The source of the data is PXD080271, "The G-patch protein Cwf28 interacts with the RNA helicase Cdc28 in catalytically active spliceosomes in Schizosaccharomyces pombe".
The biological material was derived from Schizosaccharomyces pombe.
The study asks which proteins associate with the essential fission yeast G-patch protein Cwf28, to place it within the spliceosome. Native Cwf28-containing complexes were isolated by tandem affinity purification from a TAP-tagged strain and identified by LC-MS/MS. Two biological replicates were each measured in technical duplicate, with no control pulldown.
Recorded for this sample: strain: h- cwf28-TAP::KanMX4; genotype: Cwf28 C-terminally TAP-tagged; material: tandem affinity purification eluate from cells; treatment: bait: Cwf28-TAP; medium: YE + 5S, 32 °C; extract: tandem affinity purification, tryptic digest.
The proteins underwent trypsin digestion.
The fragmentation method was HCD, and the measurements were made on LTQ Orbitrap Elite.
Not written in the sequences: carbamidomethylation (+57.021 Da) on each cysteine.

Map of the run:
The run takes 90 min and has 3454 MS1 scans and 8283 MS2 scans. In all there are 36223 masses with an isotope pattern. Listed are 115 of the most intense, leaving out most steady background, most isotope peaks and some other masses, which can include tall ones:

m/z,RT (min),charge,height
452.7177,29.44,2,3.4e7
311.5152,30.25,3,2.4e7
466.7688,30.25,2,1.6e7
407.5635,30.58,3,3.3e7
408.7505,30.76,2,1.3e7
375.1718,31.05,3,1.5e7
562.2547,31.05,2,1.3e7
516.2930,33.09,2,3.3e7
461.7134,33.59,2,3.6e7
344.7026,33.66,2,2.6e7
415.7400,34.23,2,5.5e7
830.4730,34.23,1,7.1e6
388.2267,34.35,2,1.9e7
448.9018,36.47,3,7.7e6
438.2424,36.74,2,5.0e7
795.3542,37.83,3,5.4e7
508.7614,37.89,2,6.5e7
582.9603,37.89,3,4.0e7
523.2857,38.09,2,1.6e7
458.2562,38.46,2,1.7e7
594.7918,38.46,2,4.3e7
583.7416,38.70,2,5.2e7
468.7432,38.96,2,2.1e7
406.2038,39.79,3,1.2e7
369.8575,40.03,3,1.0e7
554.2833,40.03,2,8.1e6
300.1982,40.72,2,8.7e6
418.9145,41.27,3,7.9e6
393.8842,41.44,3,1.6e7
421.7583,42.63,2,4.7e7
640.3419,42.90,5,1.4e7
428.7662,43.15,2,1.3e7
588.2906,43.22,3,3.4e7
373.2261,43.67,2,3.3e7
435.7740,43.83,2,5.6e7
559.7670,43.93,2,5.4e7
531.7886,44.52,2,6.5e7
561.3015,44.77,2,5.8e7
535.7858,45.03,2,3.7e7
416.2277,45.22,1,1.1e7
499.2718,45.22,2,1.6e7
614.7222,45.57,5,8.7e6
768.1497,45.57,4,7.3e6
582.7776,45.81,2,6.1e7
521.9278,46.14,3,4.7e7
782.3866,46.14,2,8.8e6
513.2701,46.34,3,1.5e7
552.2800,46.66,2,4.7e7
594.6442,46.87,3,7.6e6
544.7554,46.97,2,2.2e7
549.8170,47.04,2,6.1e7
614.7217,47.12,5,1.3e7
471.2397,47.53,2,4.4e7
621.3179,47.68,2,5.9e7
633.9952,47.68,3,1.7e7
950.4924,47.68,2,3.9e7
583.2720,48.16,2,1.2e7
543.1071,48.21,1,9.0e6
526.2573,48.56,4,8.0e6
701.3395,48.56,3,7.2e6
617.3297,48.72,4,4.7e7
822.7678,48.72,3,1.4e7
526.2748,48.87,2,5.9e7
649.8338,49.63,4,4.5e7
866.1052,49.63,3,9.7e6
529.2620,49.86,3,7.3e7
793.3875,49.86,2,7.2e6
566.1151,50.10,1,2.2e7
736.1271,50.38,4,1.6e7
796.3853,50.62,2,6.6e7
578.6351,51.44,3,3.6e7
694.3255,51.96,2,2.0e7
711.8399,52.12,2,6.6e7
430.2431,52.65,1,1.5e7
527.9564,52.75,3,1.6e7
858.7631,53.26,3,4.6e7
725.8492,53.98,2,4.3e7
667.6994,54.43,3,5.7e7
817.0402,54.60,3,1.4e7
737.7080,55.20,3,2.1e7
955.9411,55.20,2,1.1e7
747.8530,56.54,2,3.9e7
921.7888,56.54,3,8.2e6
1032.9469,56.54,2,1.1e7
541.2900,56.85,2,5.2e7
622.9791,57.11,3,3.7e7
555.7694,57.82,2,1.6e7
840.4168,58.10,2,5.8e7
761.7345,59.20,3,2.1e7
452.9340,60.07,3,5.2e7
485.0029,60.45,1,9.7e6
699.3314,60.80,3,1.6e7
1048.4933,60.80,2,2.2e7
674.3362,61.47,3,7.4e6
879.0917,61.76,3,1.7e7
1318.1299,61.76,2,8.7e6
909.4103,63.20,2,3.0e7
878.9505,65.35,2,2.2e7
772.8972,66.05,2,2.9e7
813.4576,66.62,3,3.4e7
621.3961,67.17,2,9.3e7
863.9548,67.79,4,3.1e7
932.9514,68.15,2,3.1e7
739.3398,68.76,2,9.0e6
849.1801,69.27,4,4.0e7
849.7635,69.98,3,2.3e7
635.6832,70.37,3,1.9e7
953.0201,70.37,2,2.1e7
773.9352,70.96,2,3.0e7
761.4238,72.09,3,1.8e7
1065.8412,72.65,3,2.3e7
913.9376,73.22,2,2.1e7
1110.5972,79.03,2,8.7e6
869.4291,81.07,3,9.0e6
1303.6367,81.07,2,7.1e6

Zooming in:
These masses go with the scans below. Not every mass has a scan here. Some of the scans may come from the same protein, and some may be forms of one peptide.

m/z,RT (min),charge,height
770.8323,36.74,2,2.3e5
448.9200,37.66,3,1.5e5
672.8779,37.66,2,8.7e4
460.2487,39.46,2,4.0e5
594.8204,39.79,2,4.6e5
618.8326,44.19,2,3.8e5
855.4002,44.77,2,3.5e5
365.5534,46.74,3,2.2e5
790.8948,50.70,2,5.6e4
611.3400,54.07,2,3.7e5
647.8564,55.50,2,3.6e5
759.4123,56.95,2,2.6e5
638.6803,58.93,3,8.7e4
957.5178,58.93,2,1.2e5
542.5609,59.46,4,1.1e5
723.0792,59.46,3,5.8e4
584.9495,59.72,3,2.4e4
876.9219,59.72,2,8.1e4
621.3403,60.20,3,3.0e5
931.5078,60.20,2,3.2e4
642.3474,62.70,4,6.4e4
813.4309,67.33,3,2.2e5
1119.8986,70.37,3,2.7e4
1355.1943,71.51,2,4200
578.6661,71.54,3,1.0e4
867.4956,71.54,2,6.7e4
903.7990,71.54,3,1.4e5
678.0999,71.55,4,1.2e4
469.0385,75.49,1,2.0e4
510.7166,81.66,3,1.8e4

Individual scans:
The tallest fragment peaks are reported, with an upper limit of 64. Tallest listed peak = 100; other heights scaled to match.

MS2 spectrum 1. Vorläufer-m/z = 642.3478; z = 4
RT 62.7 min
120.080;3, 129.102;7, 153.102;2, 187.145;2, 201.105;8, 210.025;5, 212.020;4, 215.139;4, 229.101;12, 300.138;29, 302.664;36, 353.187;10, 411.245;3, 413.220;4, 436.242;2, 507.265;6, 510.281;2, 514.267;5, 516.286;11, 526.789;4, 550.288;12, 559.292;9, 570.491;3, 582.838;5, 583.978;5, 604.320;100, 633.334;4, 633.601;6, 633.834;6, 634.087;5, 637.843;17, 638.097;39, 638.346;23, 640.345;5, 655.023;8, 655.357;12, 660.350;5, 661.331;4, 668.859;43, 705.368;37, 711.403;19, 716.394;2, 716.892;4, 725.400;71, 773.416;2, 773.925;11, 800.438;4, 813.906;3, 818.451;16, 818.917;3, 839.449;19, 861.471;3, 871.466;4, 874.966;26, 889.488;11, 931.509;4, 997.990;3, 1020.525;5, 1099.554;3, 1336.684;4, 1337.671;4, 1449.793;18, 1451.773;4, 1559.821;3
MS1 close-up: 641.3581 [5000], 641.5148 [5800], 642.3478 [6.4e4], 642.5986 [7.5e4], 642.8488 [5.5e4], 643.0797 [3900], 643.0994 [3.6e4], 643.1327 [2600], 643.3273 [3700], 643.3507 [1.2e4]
Peptide matches:
  KLELISHTEIDGIPMALTPFQGR (firm, 99%)
Identified fragments: 120.080 immonium F, 187.145 internal LT-CO, 201.105 internal PM-CO, 215.139 internal LT, 229.101 internal PM, 300.138 internal PMA, 302.664 y5 2+, 353.187 y6 2+, 411.245 b7 2+, 413.220 internal IPMA, 436.242 y8-H2O 2+, 507.265 y4, 514.267 internal PMALT, 516.286 b14 3+, 550.288 y10-H2O 2+, 559.292 y10 2+, 582.838 b10 2+, 604.320 y5, 637.843 parent-H2O 4+, 638.097 parent-NH3 4+, 638.346 parent-NH3 4+ isotope, 640.345 b11 2+, 655.023 b18 3+, 655.357 b18 3+ isotope, 660.350 b12-NH3 2+, 668.859 b12 2+, 705.368 y6, 716.394 b13-H2O 2+, 716.892 b13-NH3 2+, 725.400 b13 2+, 773.925 b14 2+, 800.438 y7-H2O, 818.451 y7, 839.449 b15 2+, 874.966 b16 2+, 889.488 y8, 931.509 b17 2+, 1020.525 y9, 1449.793 b13

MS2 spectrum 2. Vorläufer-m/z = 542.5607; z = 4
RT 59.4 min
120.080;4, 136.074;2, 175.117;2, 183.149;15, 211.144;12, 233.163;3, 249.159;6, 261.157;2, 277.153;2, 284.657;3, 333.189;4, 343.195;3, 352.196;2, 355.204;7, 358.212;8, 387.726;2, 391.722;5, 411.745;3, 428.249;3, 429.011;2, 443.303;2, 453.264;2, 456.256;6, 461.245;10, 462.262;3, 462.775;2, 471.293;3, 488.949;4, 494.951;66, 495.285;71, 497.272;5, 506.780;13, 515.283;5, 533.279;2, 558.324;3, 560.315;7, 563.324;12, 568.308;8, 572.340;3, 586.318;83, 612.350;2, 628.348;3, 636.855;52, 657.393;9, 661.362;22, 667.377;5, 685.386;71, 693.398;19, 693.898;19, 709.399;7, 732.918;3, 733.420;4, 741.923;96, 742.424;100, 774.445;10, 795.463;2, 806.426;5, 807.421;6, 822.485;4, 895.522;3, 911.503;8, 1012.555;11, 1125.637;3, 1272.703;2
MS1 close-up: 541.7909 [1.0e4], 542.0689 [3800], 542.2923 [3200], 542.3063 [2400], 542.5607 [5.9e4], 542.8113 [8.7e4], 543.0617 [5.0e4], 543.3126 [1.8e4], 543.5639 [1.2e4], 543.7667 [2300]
Peptide matches:
  KGELSAVPLFITHITVQASR (firm, 99%)
Identified fragments: 120.080 immonium F, 175.117 y1, 183.149 internal PL-CO, 211.144 internal PL, 233.163 internal LF-CO, 261.157 internal LF, 284.657 b6-H2O 2+, 333.189 y3, 343.195 b7 2+, 352.196 internal ITH, 358.212 internal PLF, 387.726 y7 2+, 391.722 b8 2+, 428.249 b4, 456.256 y8 2+, 461.245 y4, 471.293 internal PLFI, 494.951 y13 3+, 495.285 y13 3+ isotope, 497.272 b5-H2O, 506.780 y9 2+, 515.283 b5, 558.324 a6, 560.315 y5, 563.324 y10 2+, 568.308 b6-H2O, 572.340 internal PLFIT, 586.318 b6, 612.350 b17 3+, 628.348 y11-NH3 2+, 636.855 y11 2+, 657.393 a7, 661.362 y6, 667.377 b7-H2O, 685.386 b7, 693.398 y12 2+, 693.898 y12 2+ isotope, 709.399 internal PLFITH, 732.918 y13-H2O 2+, 733.420 y13-H2O 2+ isotope, 741.923 y13 2+, 742.424 y13 2+ isotope, 774.445 y7, 895.522 b9, 911.503 y8, 1012.555 y9, 1125.637 y10, 1272.703 y11

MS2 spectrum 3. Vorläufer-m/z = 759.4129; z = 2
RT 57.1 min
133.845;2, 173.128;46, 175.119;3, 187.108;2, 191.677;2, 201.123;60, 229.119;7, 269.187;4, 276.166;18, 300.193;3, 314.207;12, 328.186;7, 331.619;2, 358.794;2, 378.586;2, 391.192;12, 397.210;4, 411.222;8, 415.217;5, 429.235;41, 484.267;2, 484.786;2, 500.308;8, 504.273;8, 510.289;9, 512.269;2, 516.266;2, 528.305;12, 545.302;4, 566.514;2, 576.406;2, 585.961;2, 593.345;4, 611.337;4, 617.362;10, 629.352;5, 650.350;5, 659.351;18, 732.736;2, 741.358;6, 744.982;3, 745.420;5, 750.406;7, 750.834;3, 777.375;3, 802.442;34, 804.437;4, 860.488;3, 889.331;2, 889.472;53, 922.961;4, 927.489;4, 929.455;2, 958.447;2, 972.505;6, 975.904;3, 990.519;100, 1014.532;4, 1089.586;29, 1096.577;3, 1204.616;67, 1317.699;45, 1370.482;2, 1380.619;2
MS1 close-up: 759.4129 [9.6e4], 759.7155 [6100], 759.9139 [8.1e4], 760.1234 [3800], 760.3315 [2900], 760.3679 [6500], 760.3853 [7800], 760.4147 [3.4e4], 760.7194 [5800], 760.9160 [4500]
Peptide matches:
  TVIDVTSGQLLDTR (firm, 99%)
Identified fragments: 173.128 a2, 175.119 y1, 201.123 b2, 229.119 internal ID, 276.166 y2, 314.207 b3, 328.186 internal VID, 391.192 y3, 411.222 b4-H2O, 429.235 b4, 500.308 a5, 504.273 y4, 510.289 b5-H2O, 528.305 b5, 545.302 y10 2+, 611.337 b6-H2O, 617.362 y5, 629.352 b6, 650.350 y12-H2O 2+, 659.351 y12 2+, 745.420 y6, 750.406 parent-H2O 2+, 802.442 y7, 889.472 y8, 972.505 y9-H2O, 990.519 y9, 1089.586 y10, 1204.616 y11, 1317.699 y12

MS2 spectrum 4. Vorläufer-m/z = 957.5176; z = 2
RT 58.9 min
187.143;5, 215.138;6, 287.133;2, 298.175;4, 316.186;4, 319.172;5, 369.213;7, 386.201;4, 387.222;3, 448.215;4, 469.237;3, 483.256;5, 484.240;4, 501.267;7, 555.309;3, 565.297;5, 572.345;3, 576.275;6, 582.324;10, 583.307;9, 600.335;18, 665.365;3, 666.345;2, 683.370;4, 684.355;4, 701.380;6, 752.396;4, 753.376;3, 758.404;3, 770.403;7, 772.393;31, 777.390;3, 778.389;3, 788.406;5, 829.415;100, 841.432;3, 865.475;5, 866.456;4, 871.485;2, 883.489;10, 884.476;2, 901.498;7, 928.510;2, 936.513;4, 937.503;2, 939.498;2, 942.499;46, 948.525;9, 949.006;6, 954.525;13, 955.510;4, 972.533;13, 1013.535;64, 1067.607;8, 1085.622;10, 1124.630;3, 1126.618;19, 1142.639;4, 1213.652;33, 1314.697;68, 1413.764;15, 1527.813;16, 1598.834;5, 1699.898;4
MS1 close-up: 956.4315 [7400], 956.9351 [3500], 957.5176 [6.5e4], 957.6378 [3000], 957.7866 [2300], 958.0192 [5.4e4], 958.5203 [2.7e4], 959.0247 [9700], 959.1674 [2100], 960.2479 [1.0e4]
Peptide matches:
  TLTANVTSLALGPVQEGSR (firm, 99%)
Identified fragments: 187.143 a2, 215.138 b2, 287.133 internal TAN, 298.175 b3-H2O, 316.186 b3, 319.172 y3, 369.213 b4-H2O, 386.201 internal TANV, 387.222 b4, 448.215 y4, 483.256 b5-H2O, 484.240 b5-NH3, 501.267 b5, 576.275 y5, 582.324 b6-H2O, 583.307 b6-NH3, 600.335 b6, 683.370 b7-H2O, 684.355 b7-NH3, 701.380 b7, 770.403 b8-H2O, 772.393 y7, 788.406 b8, 829.415 y8, 883.489 b9-H2O, 884.476 b9-NH3, 901.498 b9, 942.499 y9, 949.006 parent-NH3 2+, 954.525 b10-H2O, 955.510 b10-NH3, 972.533 b10, 1013.535 y10, 1067.607 b11-H2O, 1085.622 b11, 1124.630 b12-H2O, 1126.618 y11, 1142.639 b12, 1213.652 y12, 1314.697 y13, 1413.764 y14, 1527.813 y15, 1598.834 y16, 1699.898 y17

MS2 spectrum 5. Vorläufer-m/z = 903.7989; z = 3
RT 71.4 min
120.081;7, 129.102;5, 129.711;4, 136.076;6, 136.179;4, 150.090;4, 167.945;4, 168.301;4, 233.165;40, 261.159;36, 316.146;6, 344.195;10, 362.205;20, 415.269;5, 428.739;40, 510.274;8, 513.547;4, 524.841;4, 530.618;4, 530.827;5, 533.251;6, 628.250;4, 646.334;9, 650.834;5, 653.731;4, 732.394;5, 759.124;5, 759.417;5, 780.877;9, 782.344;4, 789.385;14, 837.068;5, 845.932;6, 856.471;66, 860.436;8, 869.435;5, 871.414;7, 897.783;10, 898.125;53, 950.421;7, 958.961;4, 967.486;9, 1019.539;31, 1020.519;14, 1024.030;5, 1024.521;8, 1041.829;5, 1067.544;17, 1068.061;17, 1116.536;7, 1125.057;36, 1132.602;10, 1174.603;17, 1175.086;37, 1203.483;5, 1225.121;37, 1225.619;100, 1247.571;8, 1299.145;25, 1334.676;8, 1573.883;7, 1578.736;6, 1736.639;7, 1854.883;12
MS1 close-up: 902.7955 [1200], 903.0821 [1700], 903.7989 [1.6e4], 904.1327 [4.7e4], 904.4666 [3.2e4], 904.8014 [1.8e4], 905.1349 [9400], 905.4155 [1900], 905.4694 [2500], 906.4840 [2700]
Peptide matches:
  IFTVDSLQDDLKSDIYPLICTPR (firm, 99%)
Identified fragments: 120.081 immonium F, 136.076 immonium Y, 233.165 a2, 261.159 b2, 344.195 b3-H2O, 362.205 b3, 428.739 y7 2+, 510.274 y8 2+, 533.251 y4, 646.334 y5, 759.417 y6, 780.877 b14-NH3 2+, 789.385 b14 2+, 845.932 b15 2+, 856.471 y7, 897.783 parent-H2O 3+, 898.125 parent-NH3 3+, 967.486 y16 2+, 1019.539 y8, 1024.030 y17 2+, 1067.544 y18 2+, 1125.057 y19 2+, 1174.603 y20 2+, 1225.121 y21 2+, 1225.619 y21 2+ isotope, 1334.676 y11

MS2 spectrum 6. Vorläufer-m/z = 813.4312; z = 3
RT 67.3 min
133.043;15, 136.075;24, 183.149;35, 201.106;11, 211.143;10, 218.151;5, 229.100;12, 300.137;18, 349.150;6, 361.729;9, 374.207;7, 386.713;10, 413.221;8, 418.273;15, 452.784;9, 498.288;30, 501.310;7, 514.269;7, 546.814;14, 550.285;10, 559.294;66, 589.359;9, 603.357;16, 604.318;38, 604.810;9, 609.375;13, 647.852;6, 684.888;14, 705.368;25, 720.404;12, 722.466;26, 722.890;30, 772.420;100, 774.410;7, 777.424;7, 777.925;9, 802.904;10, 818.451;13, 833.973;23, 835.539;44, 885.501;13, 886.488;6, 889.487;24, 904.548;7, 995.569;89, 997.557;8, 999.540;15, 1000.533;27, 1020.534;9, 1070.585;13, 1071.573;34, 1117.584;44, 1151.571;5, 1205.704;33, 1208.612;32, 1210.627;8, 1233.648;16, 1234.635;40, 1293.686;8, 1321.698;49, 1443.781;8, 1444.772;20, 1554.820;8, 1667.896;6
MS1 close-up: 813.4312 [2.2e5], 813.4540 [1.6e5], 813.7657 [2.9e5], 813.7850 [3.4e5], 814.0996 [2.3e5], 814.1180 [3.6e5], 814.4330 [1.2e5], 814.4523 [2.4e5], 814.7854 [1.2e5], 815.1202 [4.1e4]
Relative to scan 1, this peptide measures about 128.09 Da lighter. Shared peaks include that scan's y5, y6, y7, y8, y9 and y10 2+. Shifted by that mass, divided by the ion's charge: scan 1's b12 2+ to 604.810 (b11 2+ here), b13 to 1321.698 (b12 here).
Peptide matches:
  LELISHTEIDGIPMALTPFQGR (good, 90%)
Identified fragments: 300.137 internal PMA, 413.221 internal IPMA, 514.269 internal PMALT, 550.285 y10-H2O 2+, 559.294 y10 2+, 604.318 y5, 604.810 b11 2+, 705.368 y6, 818.451 y7, 889.487 y8, 1020.534 y9, 1117.584 y10, 1208.612 b11, 1321.698 b12
Looks chimeric with: RIPEIILCPIYANLPSELQAK [z=3] - 218.151 y2, 609.375 b5, 772.420 y7, 835.539 b7, 885.501 y8, 995.569 b8, 999.540 y9, 1070.585 y10, 1205.704 b10, 1233.648 y11, 1443.781 y13

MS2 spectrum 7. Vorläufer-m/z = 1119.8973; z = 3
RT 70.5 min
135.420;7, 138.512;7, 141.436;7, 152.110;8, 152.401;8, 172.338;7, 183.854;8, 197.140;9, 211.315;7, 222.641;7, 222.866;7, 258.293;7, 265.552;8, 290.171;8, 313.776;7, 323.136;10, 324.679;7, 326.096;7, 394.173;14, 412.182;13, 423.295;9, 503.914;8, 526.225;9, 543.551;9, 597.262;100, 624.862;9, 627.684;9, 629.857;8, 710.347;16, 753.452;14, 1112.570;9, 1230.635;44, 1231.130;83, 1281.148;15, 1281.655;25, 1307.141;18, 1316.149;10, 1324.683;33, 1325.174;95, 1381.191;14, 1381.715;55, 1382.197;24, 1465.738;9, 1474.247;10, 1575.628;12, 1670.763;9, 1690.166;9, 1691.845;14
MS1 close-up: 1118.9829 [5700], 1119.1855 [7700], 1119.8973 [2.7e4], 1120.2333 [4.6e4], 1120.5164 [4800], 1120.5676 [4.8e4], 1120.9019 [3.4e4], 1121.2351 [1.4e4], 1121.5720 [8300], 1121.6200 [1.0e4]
Peptide matches:
  [Gln->pyro-Glu]-QAASANAISTPWNQVNSNSANDGPLIVSAVLHK (good, 90%)
Identified fragments: 323.136 b4-H2O, 394.173 b5-H2O, 412.182 b5, 423.295 internal PLIV, 526.225 b6, 597.262 b7, 624.862 y12 2+, 710.347 b8, 753.452 y7, 1230.635 y23 2+, 1231.130 y23 2+ isotope, 1281.148 y24 2+, 1281.655 y24 2+ isotope, 1316.149 y25-NH3 2+, 1324.683 y25 2+, 1325.174 y25 2+ isotope, 1381.191 y26 2+

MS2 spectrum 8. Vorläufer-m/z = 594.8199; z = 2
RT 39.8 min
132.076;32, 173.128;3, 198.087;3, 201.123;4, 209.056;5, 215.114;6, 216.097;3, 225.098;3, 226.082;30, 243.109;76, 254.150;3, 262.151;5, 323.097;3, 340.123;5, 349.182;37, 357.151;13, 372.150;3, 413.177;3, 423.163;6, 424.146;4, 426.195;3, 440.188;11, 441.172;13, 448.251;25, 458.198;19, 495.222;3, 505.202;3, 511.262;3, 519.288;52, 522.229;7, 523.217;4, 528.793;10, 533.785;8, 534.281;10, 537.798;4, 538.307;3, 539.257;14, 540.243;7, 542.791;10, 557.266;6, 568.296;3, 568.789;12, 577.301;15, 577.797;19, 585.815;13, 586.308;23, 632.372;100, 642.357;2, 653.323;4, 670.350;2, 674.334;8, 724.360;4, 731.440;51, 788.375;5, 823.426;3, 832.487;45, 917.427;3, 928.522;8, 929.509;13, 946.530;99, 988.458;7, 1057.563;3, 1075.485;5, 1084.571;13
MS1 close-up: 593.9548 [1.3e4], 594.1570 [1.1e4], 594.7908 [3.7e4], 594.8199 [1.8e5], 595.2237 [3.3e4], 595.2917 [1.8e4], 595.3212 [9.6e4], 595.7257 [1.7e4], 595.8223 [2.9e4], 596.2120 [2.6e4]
Peptide matches:
  NQNTVLAVSSR (firm, 99%)
Identified fragments: 198.087 internal NT-H2O, 215.114 a2, 216.097 internal NT, 225.098 b2-H2O, 226.082 b2-NH3, 243.109 b2, 262.151 y2, 340.123 b3-NH3, 349.182 y3, 357.151 b3, 440.188 b4-H2O, 441.172 b4-NH3, 448.251 y4, 458.198 b4, 519.288 y5, 528.793 y10-H2O 2+, 537.798 y10 2+, 539.257 b5-H2O, 540.243 b5-NH3, 557.266 b5, 585.815 parent-H2O 2+, 586.308 parent-NH3 2+, 632.372 y6, 642.357 a6, 653.323 b6-NH3, 670.350 b6, 724.360 b7-NH3, 731.440 y7, 823.426 b8-NH3, 832.487 y8, 928.522 y9-H2O, 929.509 y9-NH3, 946.530 y9, 1057.563 y10-NH3
Looks chimeric with: LSAENPVDTDK [z=2] - 201.123 b2, 674.334 y6, 788.375 y7, 988.458 y9, 1075.485 y10

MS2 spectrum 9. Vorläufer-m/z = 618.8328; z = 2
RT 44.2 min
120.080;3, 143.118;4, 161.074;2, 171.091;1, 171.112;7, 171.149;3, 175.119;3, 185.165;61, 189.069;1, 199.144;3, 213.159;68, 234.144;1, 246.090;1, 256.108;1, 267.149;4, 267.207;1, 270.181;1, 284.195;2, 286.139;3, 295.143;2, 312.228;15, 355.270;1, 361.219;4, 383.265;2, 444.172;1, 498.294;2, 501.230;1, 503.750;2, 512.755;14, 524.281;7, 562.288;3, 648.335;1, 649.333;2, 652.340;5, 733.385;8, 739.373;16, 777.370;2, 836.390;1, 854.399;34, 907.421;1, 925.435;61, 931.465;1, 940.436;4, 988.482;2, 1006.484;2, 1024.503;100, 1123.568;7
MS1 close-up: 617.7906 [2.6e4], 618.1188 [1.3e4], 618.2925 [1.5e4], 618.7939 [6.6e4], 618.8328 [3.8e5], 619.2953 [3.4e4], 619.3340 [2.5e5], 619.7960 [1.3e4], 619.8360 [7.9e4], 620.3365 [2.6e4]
Peptide matches:
  IVVADSQYSVR (firm, 99%)
Identified fragments: 143.118 internal VA-CO, 171.112 internal VA, 171.149 internal VV-CO, 175.119 y1, 185.165 a2, 199.144 internal VV, 213.159 b2, 270.181 internal VVA, 286.139 internal VAD, 312.228 b3, 355.270 a4, 361.219 y3, 383.265 b4, 498.294 b5, 503.750 y9-H2O 2+, 512.755 y9 2+, 524.281 y4, 562.288 y10 2+, 652.340 y5, 739.373 y6, 836.390 y7-H2O, 854.399 y7, 907.421 y8-H2O, 925.435 y8, 1006.484 y9-H2O, 1024.503 y9, 1123.568 y10

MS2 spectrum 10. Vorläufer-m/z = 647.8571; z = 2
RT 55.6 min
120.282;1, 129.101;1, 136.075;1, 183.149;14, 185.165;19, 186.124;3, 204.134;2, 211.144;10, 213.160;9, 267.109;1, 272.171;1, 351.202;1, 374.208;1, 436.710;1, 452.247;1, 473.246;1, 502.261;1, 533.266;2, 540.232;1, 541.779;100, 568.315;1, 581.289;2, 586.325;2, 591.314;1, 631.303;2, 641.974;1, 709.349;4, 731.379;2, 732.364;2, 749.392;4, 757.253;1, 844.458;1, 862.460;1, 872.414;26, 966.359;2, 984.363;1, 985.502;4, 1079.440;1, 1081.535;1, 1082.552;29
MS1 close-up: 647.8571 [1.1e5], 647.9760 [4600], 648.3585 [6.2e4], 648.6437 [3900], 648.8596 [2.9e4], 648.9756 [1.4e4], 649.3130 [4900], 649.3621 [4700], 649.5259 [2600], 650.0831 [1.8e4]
Peptide matches:
  LVPIYQETFGK (firm, 99%)
Identified fragments: 129.101 y1-H2O, 136.075 immonium Y, 183.149 internal PI-CO, 185.165 a2, 186.124 y2-H2O, 204.134 y2, 211.144 internal PI, 213.160 b2, 351.202 y3, 374.208 internal PIY, 436.710 y7 2+, 452.247 y4, 533.266 y9-NH3 2+, 541.779 y9 2+, 581.289 y5, 591.314 y10 2+, 709.349 y6, 872.414 y7, 985.502 y8, 1082.552 y9

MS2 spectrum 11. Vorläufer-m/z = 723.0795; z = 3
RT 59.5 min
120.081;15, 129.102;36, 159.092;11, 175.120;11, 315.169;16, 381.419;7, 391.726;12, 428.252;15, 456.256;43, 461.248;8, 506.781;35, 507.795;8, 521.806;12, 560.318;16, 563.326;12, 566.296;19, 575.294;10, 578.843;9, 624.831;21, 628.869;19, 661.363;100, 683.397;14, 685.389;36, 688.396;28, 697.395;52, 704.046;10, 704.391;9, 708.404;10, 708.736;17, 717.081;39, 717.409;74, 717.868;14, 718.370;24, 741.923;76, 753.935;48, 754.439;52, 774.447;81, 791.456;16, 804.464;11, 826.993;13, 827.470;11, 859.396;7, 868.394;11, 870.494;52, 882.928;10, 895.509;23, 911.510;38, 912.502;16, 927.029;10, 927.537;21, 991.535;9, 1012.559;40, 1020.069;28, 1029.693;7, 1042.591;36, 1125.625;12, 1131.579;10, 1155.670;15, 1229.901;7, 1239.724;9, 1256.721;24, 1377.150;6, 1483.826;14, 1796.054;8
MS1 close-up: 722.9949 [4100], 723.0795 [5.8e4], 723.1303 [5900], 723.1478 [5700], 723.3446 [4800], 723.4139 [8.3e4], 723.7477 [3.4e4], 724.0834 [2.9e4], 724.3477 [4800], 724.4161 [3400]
The same neutral mass as scan 2, in a different charge state and at about the same time. Recurring here: scan 2's y7, y8, y8 2+, y9, y9 2+, y10, y10 2+ and y13 2+.
Peptide matches:
  KGELSAVPLFITHITVQASR (firm, 99%)
Identified fragments: 120.081 immonium F, 175.120 y1, 315.169 b3, 391.726 b8 2+, 428.252 b4, 456.256 y8 2+, 461.248 y4, 506.781 y9 2+, 521.806 b10 2+, 560.318 y5, 563.326 y10 2+, 628.869 b12 2+, 661.363 y6, 685.389 b7, 688.396 b13-H2O 2+, 697.395 b13 2+, 717.081 parent-H2O 3+, 717.409 parent-NH3 3+, 741.923 y13 2+, 753.935 b14 2+, 754.439 b14 2+ isotope, 774.447 y7, 791.456 y14 2+, 804.464 b15 2+, 826.993 y15 2+, 870.494 y16 2+, 895.509 b9, 911.510 y8, 927.029 y17 2+, 927.537 y17 2+ isotope, 1012.559 y9, 1020.069 y19 2+, 1042.591 b10, 1125.625 y10, 1155.670 b11, 1256.721 b12

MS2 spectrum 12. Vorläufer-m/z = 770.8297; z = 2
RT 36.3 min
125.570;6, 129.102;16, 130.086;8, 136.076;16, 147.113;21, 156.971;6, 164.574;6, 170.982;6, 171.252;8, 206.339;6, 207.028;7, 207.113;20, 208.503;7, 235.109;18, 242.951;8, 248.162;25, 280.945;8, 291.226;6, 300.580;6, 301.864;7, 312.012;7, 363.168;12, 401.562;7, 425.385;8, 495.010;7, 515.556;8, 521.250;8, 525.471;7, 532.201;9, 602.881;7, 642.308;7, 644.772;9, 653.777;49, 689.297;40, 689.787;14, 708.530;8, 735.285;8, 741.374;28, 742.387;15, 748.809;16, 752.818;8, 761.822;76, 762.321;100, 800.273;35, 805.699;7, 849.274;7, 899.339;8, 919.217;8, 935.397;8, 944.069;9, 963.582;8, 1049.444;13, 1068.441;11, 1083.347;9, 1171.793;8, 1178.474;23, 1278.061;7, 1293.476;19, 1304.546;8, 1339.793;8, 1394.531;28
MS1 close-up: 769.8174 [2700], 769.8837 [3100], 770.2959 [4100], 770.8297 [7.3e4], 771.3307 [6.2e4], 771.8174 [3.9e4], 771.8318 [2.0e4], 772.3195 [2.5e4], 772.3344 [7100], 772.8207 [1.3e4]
Peptide matches:
  YAQENGDVGSSYTK + a sodium ion in place of a proton (+21.982 Da) (site open) (good, 90%)
Identified fragments: 129.102 y1-H2O, 130.086 y1-NH3, 136.076 immonium Y, 147.113 y1, 207.113 a2, 235.109 b2, 248.162 y2, 363.168 b3, 642.308 y6, 644.772 y12-H2O 2+, 653.777 y12 2+, 689.297 y13 2+, 741.374 y7, 761.822 parent-H2O 2+, 762.321 parent-NH3 2+, 800.273 b7, 899.339 b8, 935.397 y9, 1049.444 y10, 1178.474 y11, 1293.476 b12, 1394.531 b13

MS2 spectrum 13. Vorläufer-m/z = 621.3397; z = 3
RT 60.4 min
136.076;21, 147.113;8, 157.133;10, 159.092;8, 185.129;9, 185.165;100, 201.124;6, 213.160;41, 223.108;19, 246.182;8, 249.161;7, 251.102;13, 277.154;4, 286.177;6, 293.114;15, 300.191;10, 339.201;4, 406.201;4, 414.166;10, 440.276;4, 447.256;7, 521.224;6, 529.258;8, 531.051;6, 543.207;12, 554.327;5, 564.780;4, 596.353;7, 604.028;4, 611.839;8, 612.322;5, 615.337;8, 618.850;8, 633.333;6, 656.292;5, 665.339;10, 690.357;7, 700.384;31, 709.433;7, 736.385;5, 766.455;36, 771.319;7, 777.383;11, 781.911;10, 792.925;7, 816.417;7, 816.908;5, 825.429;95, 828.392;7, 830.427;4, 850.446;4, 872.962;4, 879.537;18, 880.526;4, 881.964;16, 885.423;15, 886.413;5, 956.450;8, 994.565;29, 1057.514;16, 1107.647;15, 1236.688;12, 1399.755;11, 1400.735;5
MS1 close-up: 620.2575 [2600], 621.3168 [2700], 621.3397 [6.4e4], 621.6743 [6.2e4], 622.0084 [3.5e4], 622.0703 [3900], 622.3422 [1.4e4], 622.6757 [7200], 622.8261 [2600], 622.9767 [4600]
Peptide matches:
  VLSYYELDLGLNHVVK (firm, 99%)
Identified fragments: 136.076 immonium Y, 147.113 y1, 185.165 a2, 201.124 internal LS, 213.160 b2, 223.108 internal SY-CO, 246.182 y2, 251.102 internal SY, 293.114 internal YE, 300.191 b3, 414.166 internal SYY, 440.276 y8 2+, 521.224 internal YELD, 543.207 internal SYYE, 554.327 y10 2+, 596.353 y5, 615.337 parent-H2O 3+, 618.850 y11 2+, 700.384 y12 2+, 709.433 y6, 766.455 y7, 781.911 y13 2+, 816.417 y14-H2O 2+, 816.908 y14-NH3 2+, 825.429 y14 2+, 850.446 b7-H2O, 872.962 y15-H2O 2+, 879.537 y8, 881.964 y15 2+, 994.565 y9, 1107.647 y10, 1236.688 y11, 1399.755 y12

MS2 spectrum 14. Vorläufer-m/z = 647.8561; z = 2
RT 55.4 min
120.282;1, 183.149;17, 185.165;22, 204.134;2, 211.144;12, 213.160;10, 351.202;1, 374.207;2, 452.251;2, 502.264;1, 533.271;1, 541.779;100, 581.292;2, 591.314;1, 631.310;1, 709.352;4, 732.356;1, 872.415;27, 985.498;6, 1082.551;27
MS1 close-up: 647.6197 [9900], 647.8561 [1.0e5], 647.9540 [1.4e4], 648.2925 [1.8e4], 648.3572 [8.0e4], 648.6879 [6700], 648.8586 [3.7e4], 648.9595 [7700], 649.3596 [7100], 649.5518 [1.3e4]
Same precursor as scan 10 and at about the same time. Recurring here: scan 10's y4, y5, y6, y7, y8, y9, y9 2+ and y10 2+.
Peptide matches:
  LVPIYQETFGK (firm, 99%)
Identified fragments: 183.149 internal PI-CO, 185.165 a2, 204.134 y2, 211.144 internal PI, 213.160 b2, 351.202 y3, 374.207 internal PIY, 452.251 y4, 502.264 internal PIYQ, 533.271 y9-NH3 2+, 541.779 y9 2+, 581.292 y5, 591.314 y10 2+, 631.310 internal PIYQE, 709.352 y6, 732.356 internal PIYQET, 872.415 y7, 985.498 y8, 1082.551 y9

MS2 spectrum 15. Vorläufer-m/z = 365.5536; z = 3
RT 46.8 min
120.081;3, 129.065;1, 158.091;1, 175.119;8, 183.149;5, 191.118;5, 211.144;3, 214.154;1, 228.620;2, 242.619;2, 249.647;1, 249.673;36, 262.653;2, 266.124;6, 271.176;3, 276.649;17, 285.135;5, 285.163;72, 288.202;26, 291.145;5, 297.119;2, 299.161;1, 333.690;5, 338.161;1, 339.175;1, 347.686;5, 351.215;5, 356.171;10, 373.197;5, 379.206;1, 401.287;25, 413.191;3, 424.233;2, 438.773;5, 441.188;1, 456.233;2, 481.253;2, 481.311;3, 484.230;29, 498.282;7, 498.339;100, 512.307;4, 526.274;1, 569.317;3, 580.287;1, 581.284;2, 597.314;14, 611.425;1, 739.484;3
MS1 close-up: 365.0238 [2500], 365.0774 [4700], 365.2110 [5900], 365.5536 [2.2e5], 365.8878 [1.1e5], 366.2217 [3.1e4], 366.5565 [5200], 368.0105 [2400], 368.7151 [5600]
Peptide matches:
  AFHQIPILR (firm, 99%)
Identified fragments: 120.081 immonium F, 158.091 y1-NH3, 175.119 y1, 183.149 internal IP-CO, 191.118 a2, 211.144 internal IP, 242.619 b4 2+, 249.673 y4 2+, 266.124 internal HQ, 271.176 y2-NH3, 285.135 internal FH, 288.202 y2, 299.161 b5 2+, 338.161 b3-H2O, 339.175 b6-NH3 2+, 347.686 b6 2+, 356.171 b3, 379.206 internal HQI, 401.287 y3, 413.191 internal FHQ, 438.773 y7 2+, 456.233 a4, 481.311 y4-NH3, 484.230 b4, 498.339 y4, 512.307 y8 2+, 526.274 internal FHQI, 569.317 a5, 580.287 b5-NH3, 597.314 b5, 611.425 y5, 739.484 y6

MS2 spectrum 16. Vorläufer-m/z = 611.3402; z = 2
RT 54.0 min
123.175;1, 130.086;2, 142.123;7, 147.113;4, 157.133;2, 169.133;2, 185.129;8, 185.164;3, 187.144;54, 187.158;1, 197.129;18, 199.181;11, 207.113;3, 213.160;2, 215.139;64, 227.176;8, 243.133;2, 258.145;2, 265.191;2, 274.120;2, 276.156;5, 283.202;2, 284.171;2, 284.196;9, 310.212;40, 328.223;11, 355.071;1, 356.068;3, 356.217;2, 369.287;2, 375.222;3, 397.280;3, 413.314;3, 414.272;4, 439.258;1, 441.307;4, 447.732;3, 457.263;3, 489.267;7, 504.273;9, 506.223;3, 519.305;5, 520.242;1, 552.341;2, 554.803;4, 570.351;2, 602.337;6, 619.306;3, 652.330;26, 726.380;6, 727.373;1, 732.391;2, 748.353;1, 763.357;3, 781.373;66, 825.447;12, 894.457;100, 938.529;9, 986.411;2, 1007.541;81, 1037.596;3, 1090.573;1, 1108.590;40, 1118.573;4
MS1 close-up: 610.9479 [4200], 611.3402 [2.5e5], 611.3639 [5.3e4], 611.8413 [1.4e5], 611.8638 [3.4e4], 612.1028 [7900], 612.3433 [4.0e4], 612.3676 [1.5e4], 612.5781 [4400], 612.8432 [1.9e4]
Peptide matches:
  ITILEYNVEK (firm, 99%)
Identified fragments: 130.086 y1-NH3, 147.113 y1, 187.144 a2, 197.129 b2-H2O, 199.181 internal IL-CO, 215.139 b2, 227.176 internal IL, 243.133 internal LE, 258.145 y2-H2O, 276.156 y2, 310.212 b3-H2O, 328.223 b3, 356.217 internal ILE, 375.222 y3, 413.314 a4, 441.307 b4, 447.732 y7 2+, 457.263 internal TILE, 489.267 y4, 504.273 y8 2+, 506.223 internal EYNV, 520.242 internal LEYN, 552.341 b5-H2O, 554.803 y9 2+, 570.351 b5, 602.337 parent-H2O 2+, 652.330 y5, 763.357 y6-H2O, 781.373 y6, 894.457 y7, 1007.541 y8, 1090.573 y9-H2O, 1108.590 y9

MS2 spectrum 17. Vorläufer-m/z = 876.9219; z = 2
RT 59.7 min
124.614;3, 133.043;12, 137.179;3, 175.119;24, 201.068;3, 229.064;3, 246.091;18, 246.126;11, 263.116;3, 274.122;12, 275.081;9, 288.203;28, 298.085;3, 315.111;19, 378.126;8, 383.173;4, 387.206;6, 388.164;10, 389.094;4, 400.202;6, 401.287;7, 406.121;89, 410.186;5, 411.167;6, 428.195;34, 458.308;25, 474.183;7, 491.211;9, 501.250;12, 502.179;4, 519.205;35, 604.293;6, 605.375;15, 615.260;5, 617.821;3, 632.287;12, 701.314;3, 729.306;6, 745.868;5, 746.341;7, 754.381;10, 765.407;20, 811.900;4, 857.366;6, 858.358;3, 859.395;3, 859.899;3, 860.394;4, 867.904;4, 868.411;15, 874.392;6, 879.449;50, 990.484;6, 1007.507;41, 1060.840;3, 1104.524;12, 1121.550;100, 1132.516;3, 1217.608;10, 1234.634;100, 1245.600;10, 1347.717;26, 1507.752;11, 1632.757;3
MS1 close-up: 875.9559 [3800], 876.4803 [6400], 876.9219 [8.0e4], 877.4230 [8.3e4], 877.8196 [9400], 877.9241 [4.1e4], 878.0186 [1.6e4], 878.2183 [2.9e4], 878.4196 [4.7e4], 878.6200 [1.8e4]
Peptide matches:
  MNCILNQNCFGIIR (firm, 99%)
Identified fragments: 133.043 immonium C(cam), 175.119 y1, 229.064 b2-NH3, 246.091 b2, 246.126 internal CI-CO, 274.122 internal CI, 275.081 internal NC, 288.203 y2, 378.126 a3, 387.206 internal CIL, 388.164 internal NCI, 389.094 b3-NH3, 401.287 y3, 406.121 b3, 458.308 y4, 491.211 a4, 501.250 internal NCIL, 502.179 b4-NH3, 519.205 b4, 604.293 a5, 605.375 y5, 615.260 b5-NH3, 617.821 y10 2+, 632.287 b5, 729.306 b6-NH3, 745.868 y12-NH3 2+, 754.381 y12 2+, 765.407 y6, 857.366 b7-NH3, 868.411 parent-NH3 2+, 874.392 b7, 879.449 y7, 990.484 y8-NH3, 1007.507 y8, 1104.524 y9-NH3, 1121.550 y9, 1217.608 y10-NH3, 1234.634 y10, 1347.717 y11, 1507.752 y12

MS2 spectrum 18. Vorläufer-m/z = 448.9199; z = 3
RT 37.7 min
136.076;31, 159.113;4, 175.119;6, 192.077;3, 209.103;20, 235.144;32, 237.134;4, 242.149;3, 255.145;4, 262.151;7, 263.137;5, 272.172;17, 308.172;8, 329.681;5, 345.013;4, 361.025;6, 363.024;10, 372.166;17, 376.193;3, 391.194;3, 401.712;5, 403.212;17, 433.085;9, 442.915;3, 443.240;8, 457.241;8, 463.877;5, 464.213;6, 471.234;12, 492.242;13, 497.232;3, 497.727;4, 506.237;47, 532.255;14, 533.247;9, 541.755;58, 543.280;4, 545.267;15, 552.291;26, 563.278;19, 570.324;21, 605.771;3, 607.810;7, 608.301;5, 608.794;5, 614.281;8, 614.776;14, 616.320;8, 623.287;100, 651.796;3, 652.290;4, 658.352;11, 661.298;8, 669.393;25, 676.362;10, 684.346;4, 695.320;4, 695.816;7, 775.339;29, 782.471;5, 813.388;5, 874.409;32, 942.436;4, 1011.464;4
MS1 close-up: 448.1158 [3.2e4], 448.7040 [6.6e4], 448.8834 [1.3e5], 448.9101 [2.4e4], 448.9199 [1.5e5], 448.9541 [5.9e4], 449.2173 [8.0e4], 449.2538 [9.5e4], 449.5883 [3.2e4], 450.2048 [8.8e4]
Peptide matches:
  KAQEIVIATESR (firm, 99%)
Identified fragments: 175.119 y1, 262.151 y2, 329.681 y6-H2O 2+, 391.194 y3, 442.915 parent-H2O 3+, 443.240 parent-NH3 3+, 457.241 b4, 492.242 y4, 545.267 y5-H2O, 563.278 y5, 570.324 b5, 658.352 y6-H2O, 669.393 b6, 676.362 y6, 782.471 b7
Looks chimeric with: VYAHVNEEMPR [z=3] - 263.137 b2, 272.172 y2, 403.212 y3, 471.234 b4, 532.255 y4, 661.298 y5, 684.346 b6, 775.339 y6, 813.388 b7, 874.409 y7, 942.436 b8, 1011.464 y8

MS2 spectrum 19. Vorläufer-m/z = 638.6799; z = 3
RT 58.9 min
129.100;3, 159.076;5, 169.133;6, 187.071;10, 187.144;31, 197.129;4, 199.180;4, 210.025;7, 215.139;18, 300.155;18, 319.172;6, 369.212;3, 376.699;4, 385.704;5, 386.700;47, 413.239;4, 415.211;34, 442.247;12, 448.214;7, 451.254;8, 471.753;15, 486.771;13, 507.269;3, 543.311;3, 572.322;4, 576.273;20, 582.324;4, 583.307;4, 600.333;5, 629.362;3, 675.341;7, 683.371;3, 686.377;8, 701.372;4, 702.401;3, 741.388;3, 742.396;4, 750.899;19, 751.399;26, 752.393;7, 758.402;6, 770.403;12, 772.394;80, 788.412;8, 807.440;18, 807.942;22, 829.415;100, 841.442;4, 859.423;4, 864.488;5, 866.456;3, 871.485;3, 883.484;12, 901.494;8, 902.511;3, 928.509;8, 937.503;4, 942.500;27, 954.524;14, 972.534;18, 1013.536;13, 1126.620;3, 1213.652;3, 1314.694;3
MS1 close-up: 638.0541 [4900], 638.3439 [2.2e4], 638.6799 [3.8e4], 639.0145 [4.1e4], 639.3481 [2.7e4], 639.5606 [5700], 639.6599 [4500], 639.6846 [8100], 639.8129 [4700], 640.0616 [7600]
The same neutral mass as scan 4, in a different charge state and at about the same time. Recurring here: that scan's y5, y7, y8, y9, y10, y11, y12 and y13.
Peptide matches:
  TLTANVTSLALGPVQEGSR (firm, 99%)
Identified fragments: 159.076 internal EG-CO, 187.071 internal EG, 187.144 a2, 197.129 b2-H2O, 215.139 b2, 319.172 y3, 369.212 b4-H2O, 386.700 y7 2+, 415.211 y8 2+, 448.214 y4, 471.753 y9 2+, 507.269 y10 2+, 576.273 y5, 582.324 b6-H2O, 583.307 b6-NH3, 600.333 b6, 675.341 y6, 683.371 b7-H2O, 770.403 b8-H2O, 772.394 y7, 788.412 b8, 829.415 y8, 841.442 y17-H2O 2+, 883.484 b9-H2O, 901.494 b9, 942.500 y9, 954.524 b10-H2O, 972.534 b10, 1013.536 y10, 1126.620 y11, 1213.652 y12, 1314.694 y13

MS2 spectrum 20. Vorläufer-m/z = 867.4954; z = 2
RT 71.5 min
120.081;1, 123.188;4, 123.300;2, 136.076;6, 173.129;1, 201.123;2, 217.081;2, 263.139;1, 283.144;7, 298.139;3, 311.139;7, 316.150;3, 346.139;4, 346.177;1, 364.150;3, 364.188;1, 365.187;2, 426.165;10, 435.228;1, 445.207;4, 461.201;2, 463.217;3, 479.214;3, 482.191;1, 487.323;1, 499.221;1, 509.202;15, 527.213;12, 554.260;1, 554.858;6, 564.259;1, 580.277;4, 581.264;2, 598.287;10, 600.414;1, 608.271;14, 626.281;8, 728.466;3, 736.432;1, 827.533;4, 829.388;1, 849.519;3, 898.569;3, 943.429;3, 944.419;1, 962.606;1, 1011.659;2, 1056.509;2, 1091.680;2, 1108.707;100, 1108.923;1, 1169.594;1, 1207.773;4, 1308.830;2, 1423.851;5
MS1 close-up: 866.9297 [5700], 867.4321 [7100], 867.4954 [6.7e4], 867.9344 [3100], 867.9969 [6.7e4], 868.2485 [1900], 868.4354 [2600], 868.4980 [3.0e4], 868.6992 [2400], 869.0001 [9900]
Peptide matches:
  YFDTVPLAVQLNILK (firm, 99%)
Identified fragments: 120.081 immonium F, 136.076 immonium Y, 173.129 internal TV-CO, 201.123 internal TV, 217.081 internal DT, 283.144 a2, 298.139 internal DTV-H2O, 311.139 b2, 316.150 internal DTV, 346.139 internal FDT-H2O, 364.150 internal FDT, 426.165 b3, 463.217 internal FDTV, 487.323 y4, 499.221 a4, 509.202 b4-H2O, 527.213 b4, 554.858 y10 2+, 598.287 a5, 608.271 b5-H2O, 626.281 b5, 728.466 y6, 827.533 y7, 898.569 y8, 1011.659 y9, 1091.680 y10-NH3, 1108.707 y10, 1207.773 y11, 1308.830 y12, 1423.851 y13

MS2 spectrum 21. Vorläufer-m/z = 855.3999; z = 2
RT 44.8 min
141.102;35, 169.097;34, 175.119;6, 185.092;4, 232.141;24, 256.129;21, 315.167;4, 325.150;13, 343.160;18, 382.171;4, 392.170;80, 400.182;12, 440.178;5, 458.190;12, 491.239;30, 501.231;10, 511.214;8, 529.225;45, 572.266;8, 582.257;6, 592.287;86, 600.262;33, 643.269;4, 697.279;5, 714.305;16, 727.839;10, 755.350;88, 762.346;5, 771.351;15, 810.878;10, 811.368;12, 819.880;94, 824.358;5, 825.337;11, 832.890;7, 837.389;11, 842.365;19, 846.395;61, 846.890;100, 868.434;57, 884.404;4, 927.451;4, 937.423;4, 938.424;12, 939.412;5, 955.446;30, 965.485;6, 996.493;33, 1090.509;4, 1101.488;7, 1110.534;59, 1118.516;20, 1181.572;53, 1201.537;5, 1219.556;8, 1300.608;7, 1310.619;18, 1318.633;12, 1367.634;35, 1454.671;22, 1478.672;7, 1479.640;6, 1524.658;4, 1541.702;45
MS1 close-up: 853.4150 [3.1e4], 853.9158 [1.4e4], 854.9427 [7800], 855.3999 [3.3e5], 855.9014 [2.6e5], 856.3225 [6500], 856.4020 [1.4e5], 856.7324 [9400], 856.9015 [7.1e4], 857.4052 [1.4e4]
Peptide matches:
  APSSGEANQLYTVCGR (firm, 99%)
Identified fragments: 141.102 a2, 169.097 b2, 175.119 y1, 185.092 internal PS, 232.141 y2, 256.129 b3, 315.167 a4, 325.150 b4-H2O, 343.160 b4, 382.171 b5-H2O, 392.170 y3, 400.182 b5, 458.190 internal PSSGE, 491.239 y4, 501.231 a6, 511.214 b6-H2O, 529.225 b6, 572.266 a7, 582.257 b7-H2O, 592.287 y5, 600.262 b7, 697.279 b8-NH3, 714.305 b8, 727.839 y13 2+, 755.350 y6, 762.346 y14-H2O 2+, 771.351 y14 2+, 810.878 y15-H2O 2+, 811.368 y15-NH3 2+, 819.880 y15 2+, 824.358 b9-H2O, 825.337 b9-NH3, 842.365 b9, 846.395 parent-H2O 2+, 846.890 parent-NH3 2+, 868.434 y7, 927.451 a10, 938.424 b10-NH3, 955.446 b10, 996.493 y8, 1090.509 a11, 1101.488 b11-NH3, 1110.534 y9, 1118.516 b11, 1181.572 y10, 1201.537 b12-H2O, 1219.556 b12, 1300.608 b13-H2O, 1310.619 y11, 1318.633 b13, 1367.634 y12, 1454.671 y13, 1478.672 b14, 1524.658 y14-NH3, 1541.702 y14

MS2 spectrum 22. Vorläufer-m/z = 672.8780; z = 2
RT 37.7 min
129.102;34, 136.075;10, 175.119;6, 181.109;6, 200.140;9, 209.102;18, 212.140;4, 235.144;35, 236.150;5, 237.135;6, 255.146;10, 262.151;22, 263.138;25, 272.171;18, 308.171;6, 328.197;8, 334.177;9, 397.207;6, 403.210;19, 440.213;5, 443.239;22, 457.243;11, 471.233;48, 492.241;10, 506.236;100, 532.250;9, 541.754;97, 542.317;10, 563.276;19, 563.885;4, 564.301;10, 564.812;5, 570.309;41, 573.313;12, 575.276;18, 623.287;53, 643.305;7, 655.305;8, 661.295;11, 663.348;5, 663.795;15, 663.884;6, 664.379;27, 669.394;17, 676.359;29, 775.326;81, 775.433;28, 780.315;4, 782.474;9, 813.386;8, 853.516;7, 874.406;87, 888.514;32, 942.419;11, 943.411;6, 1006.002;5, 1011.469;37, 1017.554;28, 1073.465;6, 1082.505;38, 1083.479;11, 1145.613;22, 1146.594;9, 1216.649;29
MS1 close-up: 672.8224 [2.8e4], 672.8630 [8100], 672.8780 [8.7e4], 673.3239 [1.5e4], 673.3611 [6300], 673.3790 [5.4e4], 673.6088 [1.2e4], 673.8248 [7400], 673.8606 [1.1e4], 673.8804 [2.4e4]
Same neutral mass as scan 18, in a different charge state and at about the same time. Shared peaks include that scan's b4, b6, b7, y1, y2, y4, y5 and y6.
Peptide matches:
  KAQEIVIATESR (firm, 99%)
Identified fragments: 175.119 y1, 200.140 b2, 262.151 y2, 328.197 b3, 440.213 b4-NH3, 457.243 b4, 492.241 y4, 563.276 y5, 564.301 y10-H2O 2+, 573.313 y10 2+, 669.394 b6, 676.359 y6, 775.433 y7, 782.474 b7, 853.516 b8, 888.514 y8, 1017.554 y9, 1145.613 y10, 1216.649 y11

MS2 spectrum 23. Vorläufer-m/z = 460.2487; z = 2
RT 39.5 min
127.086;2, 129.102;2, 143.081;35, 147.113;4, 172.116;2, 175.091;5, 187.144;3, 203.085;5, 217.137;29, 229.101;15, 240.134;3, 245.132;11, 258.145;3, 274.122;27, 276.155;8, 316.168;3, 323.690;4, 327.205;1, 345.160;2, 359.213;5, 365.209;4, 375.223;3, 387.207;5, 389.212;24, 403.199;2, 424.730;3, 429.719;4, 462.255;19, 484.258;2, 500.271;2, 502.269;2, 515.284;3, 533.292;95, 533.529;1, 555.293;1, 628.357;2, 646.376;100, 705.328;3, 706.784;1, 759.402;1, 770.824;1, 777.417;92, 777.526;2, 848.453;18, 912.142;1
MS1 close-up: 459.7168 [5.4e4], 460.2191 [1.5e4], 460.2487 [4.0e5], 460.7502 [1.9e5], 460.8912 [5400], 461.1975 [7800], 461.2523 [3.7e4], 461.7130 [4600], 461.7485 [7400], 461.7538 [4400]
Peptide matches:
  AAMIASVEK (firm, 99%)
Identified fragments: 129.102 y1-H2O, 143.081 b2, 147.113 y1, 175.091 internal AM-CO, 203.085 internal AM, 217.137 internal MI-CO, 245.132 internal MI, 258.145 y2-H2O, 274.122 b3, 276.155 y2, 316.168 internal AMI, 323.690 y6 2+, 359.213 a4, 375.223 y3, 387.207 b4, 389.212 y7 2+, 403.199 internal MIAS, 424.730 y8 2+, 462.255 y4, 515.284 y5-H2O, 533.292 y5, 646.376 y6, 759.402 y7-H2O, 777.417 y7, 848.453 y8

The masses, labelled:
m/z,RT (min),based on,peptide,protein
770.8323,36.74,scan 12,"YAQENGDVGSSYTK, carrying a sodium ion in place of a proton (+21.982 Da) at an undetermined site",prp12
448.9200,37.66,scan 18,KAQEIVIATESR,prp12
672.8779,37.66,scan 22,KAQEIVIATESR,prp12
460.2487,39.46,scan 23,AAMIASVEK,prp12
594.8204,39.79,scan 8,NQNTVLAVSSR,prp12
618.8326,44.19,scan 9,IVVADSQYSVR,prp12
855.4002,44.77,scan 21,APSSGEANQLYTVCGR,prp12
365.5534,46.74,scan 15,AFHQIPILR,prp12
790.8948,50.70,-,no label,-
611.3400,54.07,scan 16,ITILEYNVEK,prp12
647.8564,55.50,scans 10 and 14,LVPIYQETFGK,prp12
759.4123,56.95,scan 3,TVIDVTSGQLLDTR,prp12
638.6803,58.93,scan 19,TLTANVTSLALGPVQEGSR,prp12
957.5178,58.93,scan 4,TLTANVTSLALGPVQEGSR,prp12
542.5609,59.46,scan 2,KGELSAVPLFITHITVQASR,prp12
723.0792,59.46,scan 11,KGELSAVPLFITHITVQASR,prp12
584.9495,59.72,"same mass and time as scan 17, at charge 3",MNCILNQNCFGIIR,prp12
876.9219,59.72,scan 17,MNCILNQNCFGIIR,prp12
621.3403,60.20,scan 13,VLSYYELDLGLNHVVK,prp12
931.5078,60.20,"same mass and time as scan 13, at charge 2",VLSYYELDLGLNHVVK,prp12
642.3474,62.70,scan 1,KLELISHTEIDGIPMALTPFQGR,prp12
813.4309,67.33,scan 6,LELISHTEIDGIPMALTPFQGR,prp12
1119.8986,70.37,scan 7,[Gln->pyro-Glu]-QAASANAISTPWNQVNSNSANDGPLIVSAVLHK,prp12
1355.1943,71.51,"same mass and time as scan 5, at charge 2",IFTVDSLQDDLKSDIYPLICTPR,prp12
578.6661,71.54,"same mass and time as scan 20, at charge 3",YFDTVPLAVQLNILK,prp12
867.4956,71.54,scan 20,YFDTVPLAVQLNILK,prp12
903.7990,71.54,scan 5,IFTVDSLQDDLKSDIYPLICTPR,prp12
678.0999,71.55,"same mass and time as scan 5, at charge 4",IFTVDSLQDDLKSDIYPLICTPR,prp12
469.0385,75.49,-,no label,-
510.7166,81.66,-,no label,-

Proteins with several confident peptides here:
- Scans 1, 2, 3, 4, 5, 6, 7, 8, 9, 10, 11, 12, 13, 14, 15, 16, 17, 18, 19, 20, 21, 22 and 23: 19 peptides of Pre-mRNA-splicing factor prp12 (prp12, Q9UTT2). These scans cover residues 32-43, 56-69, 93-102, 105-115, 135-143, 213-228, 270-278, 280-312, 348-362, 439-454, 610-628, 695-708, 726-736, 782-804, 829-842, 926-948 and 970-1000 of its 1206 residues.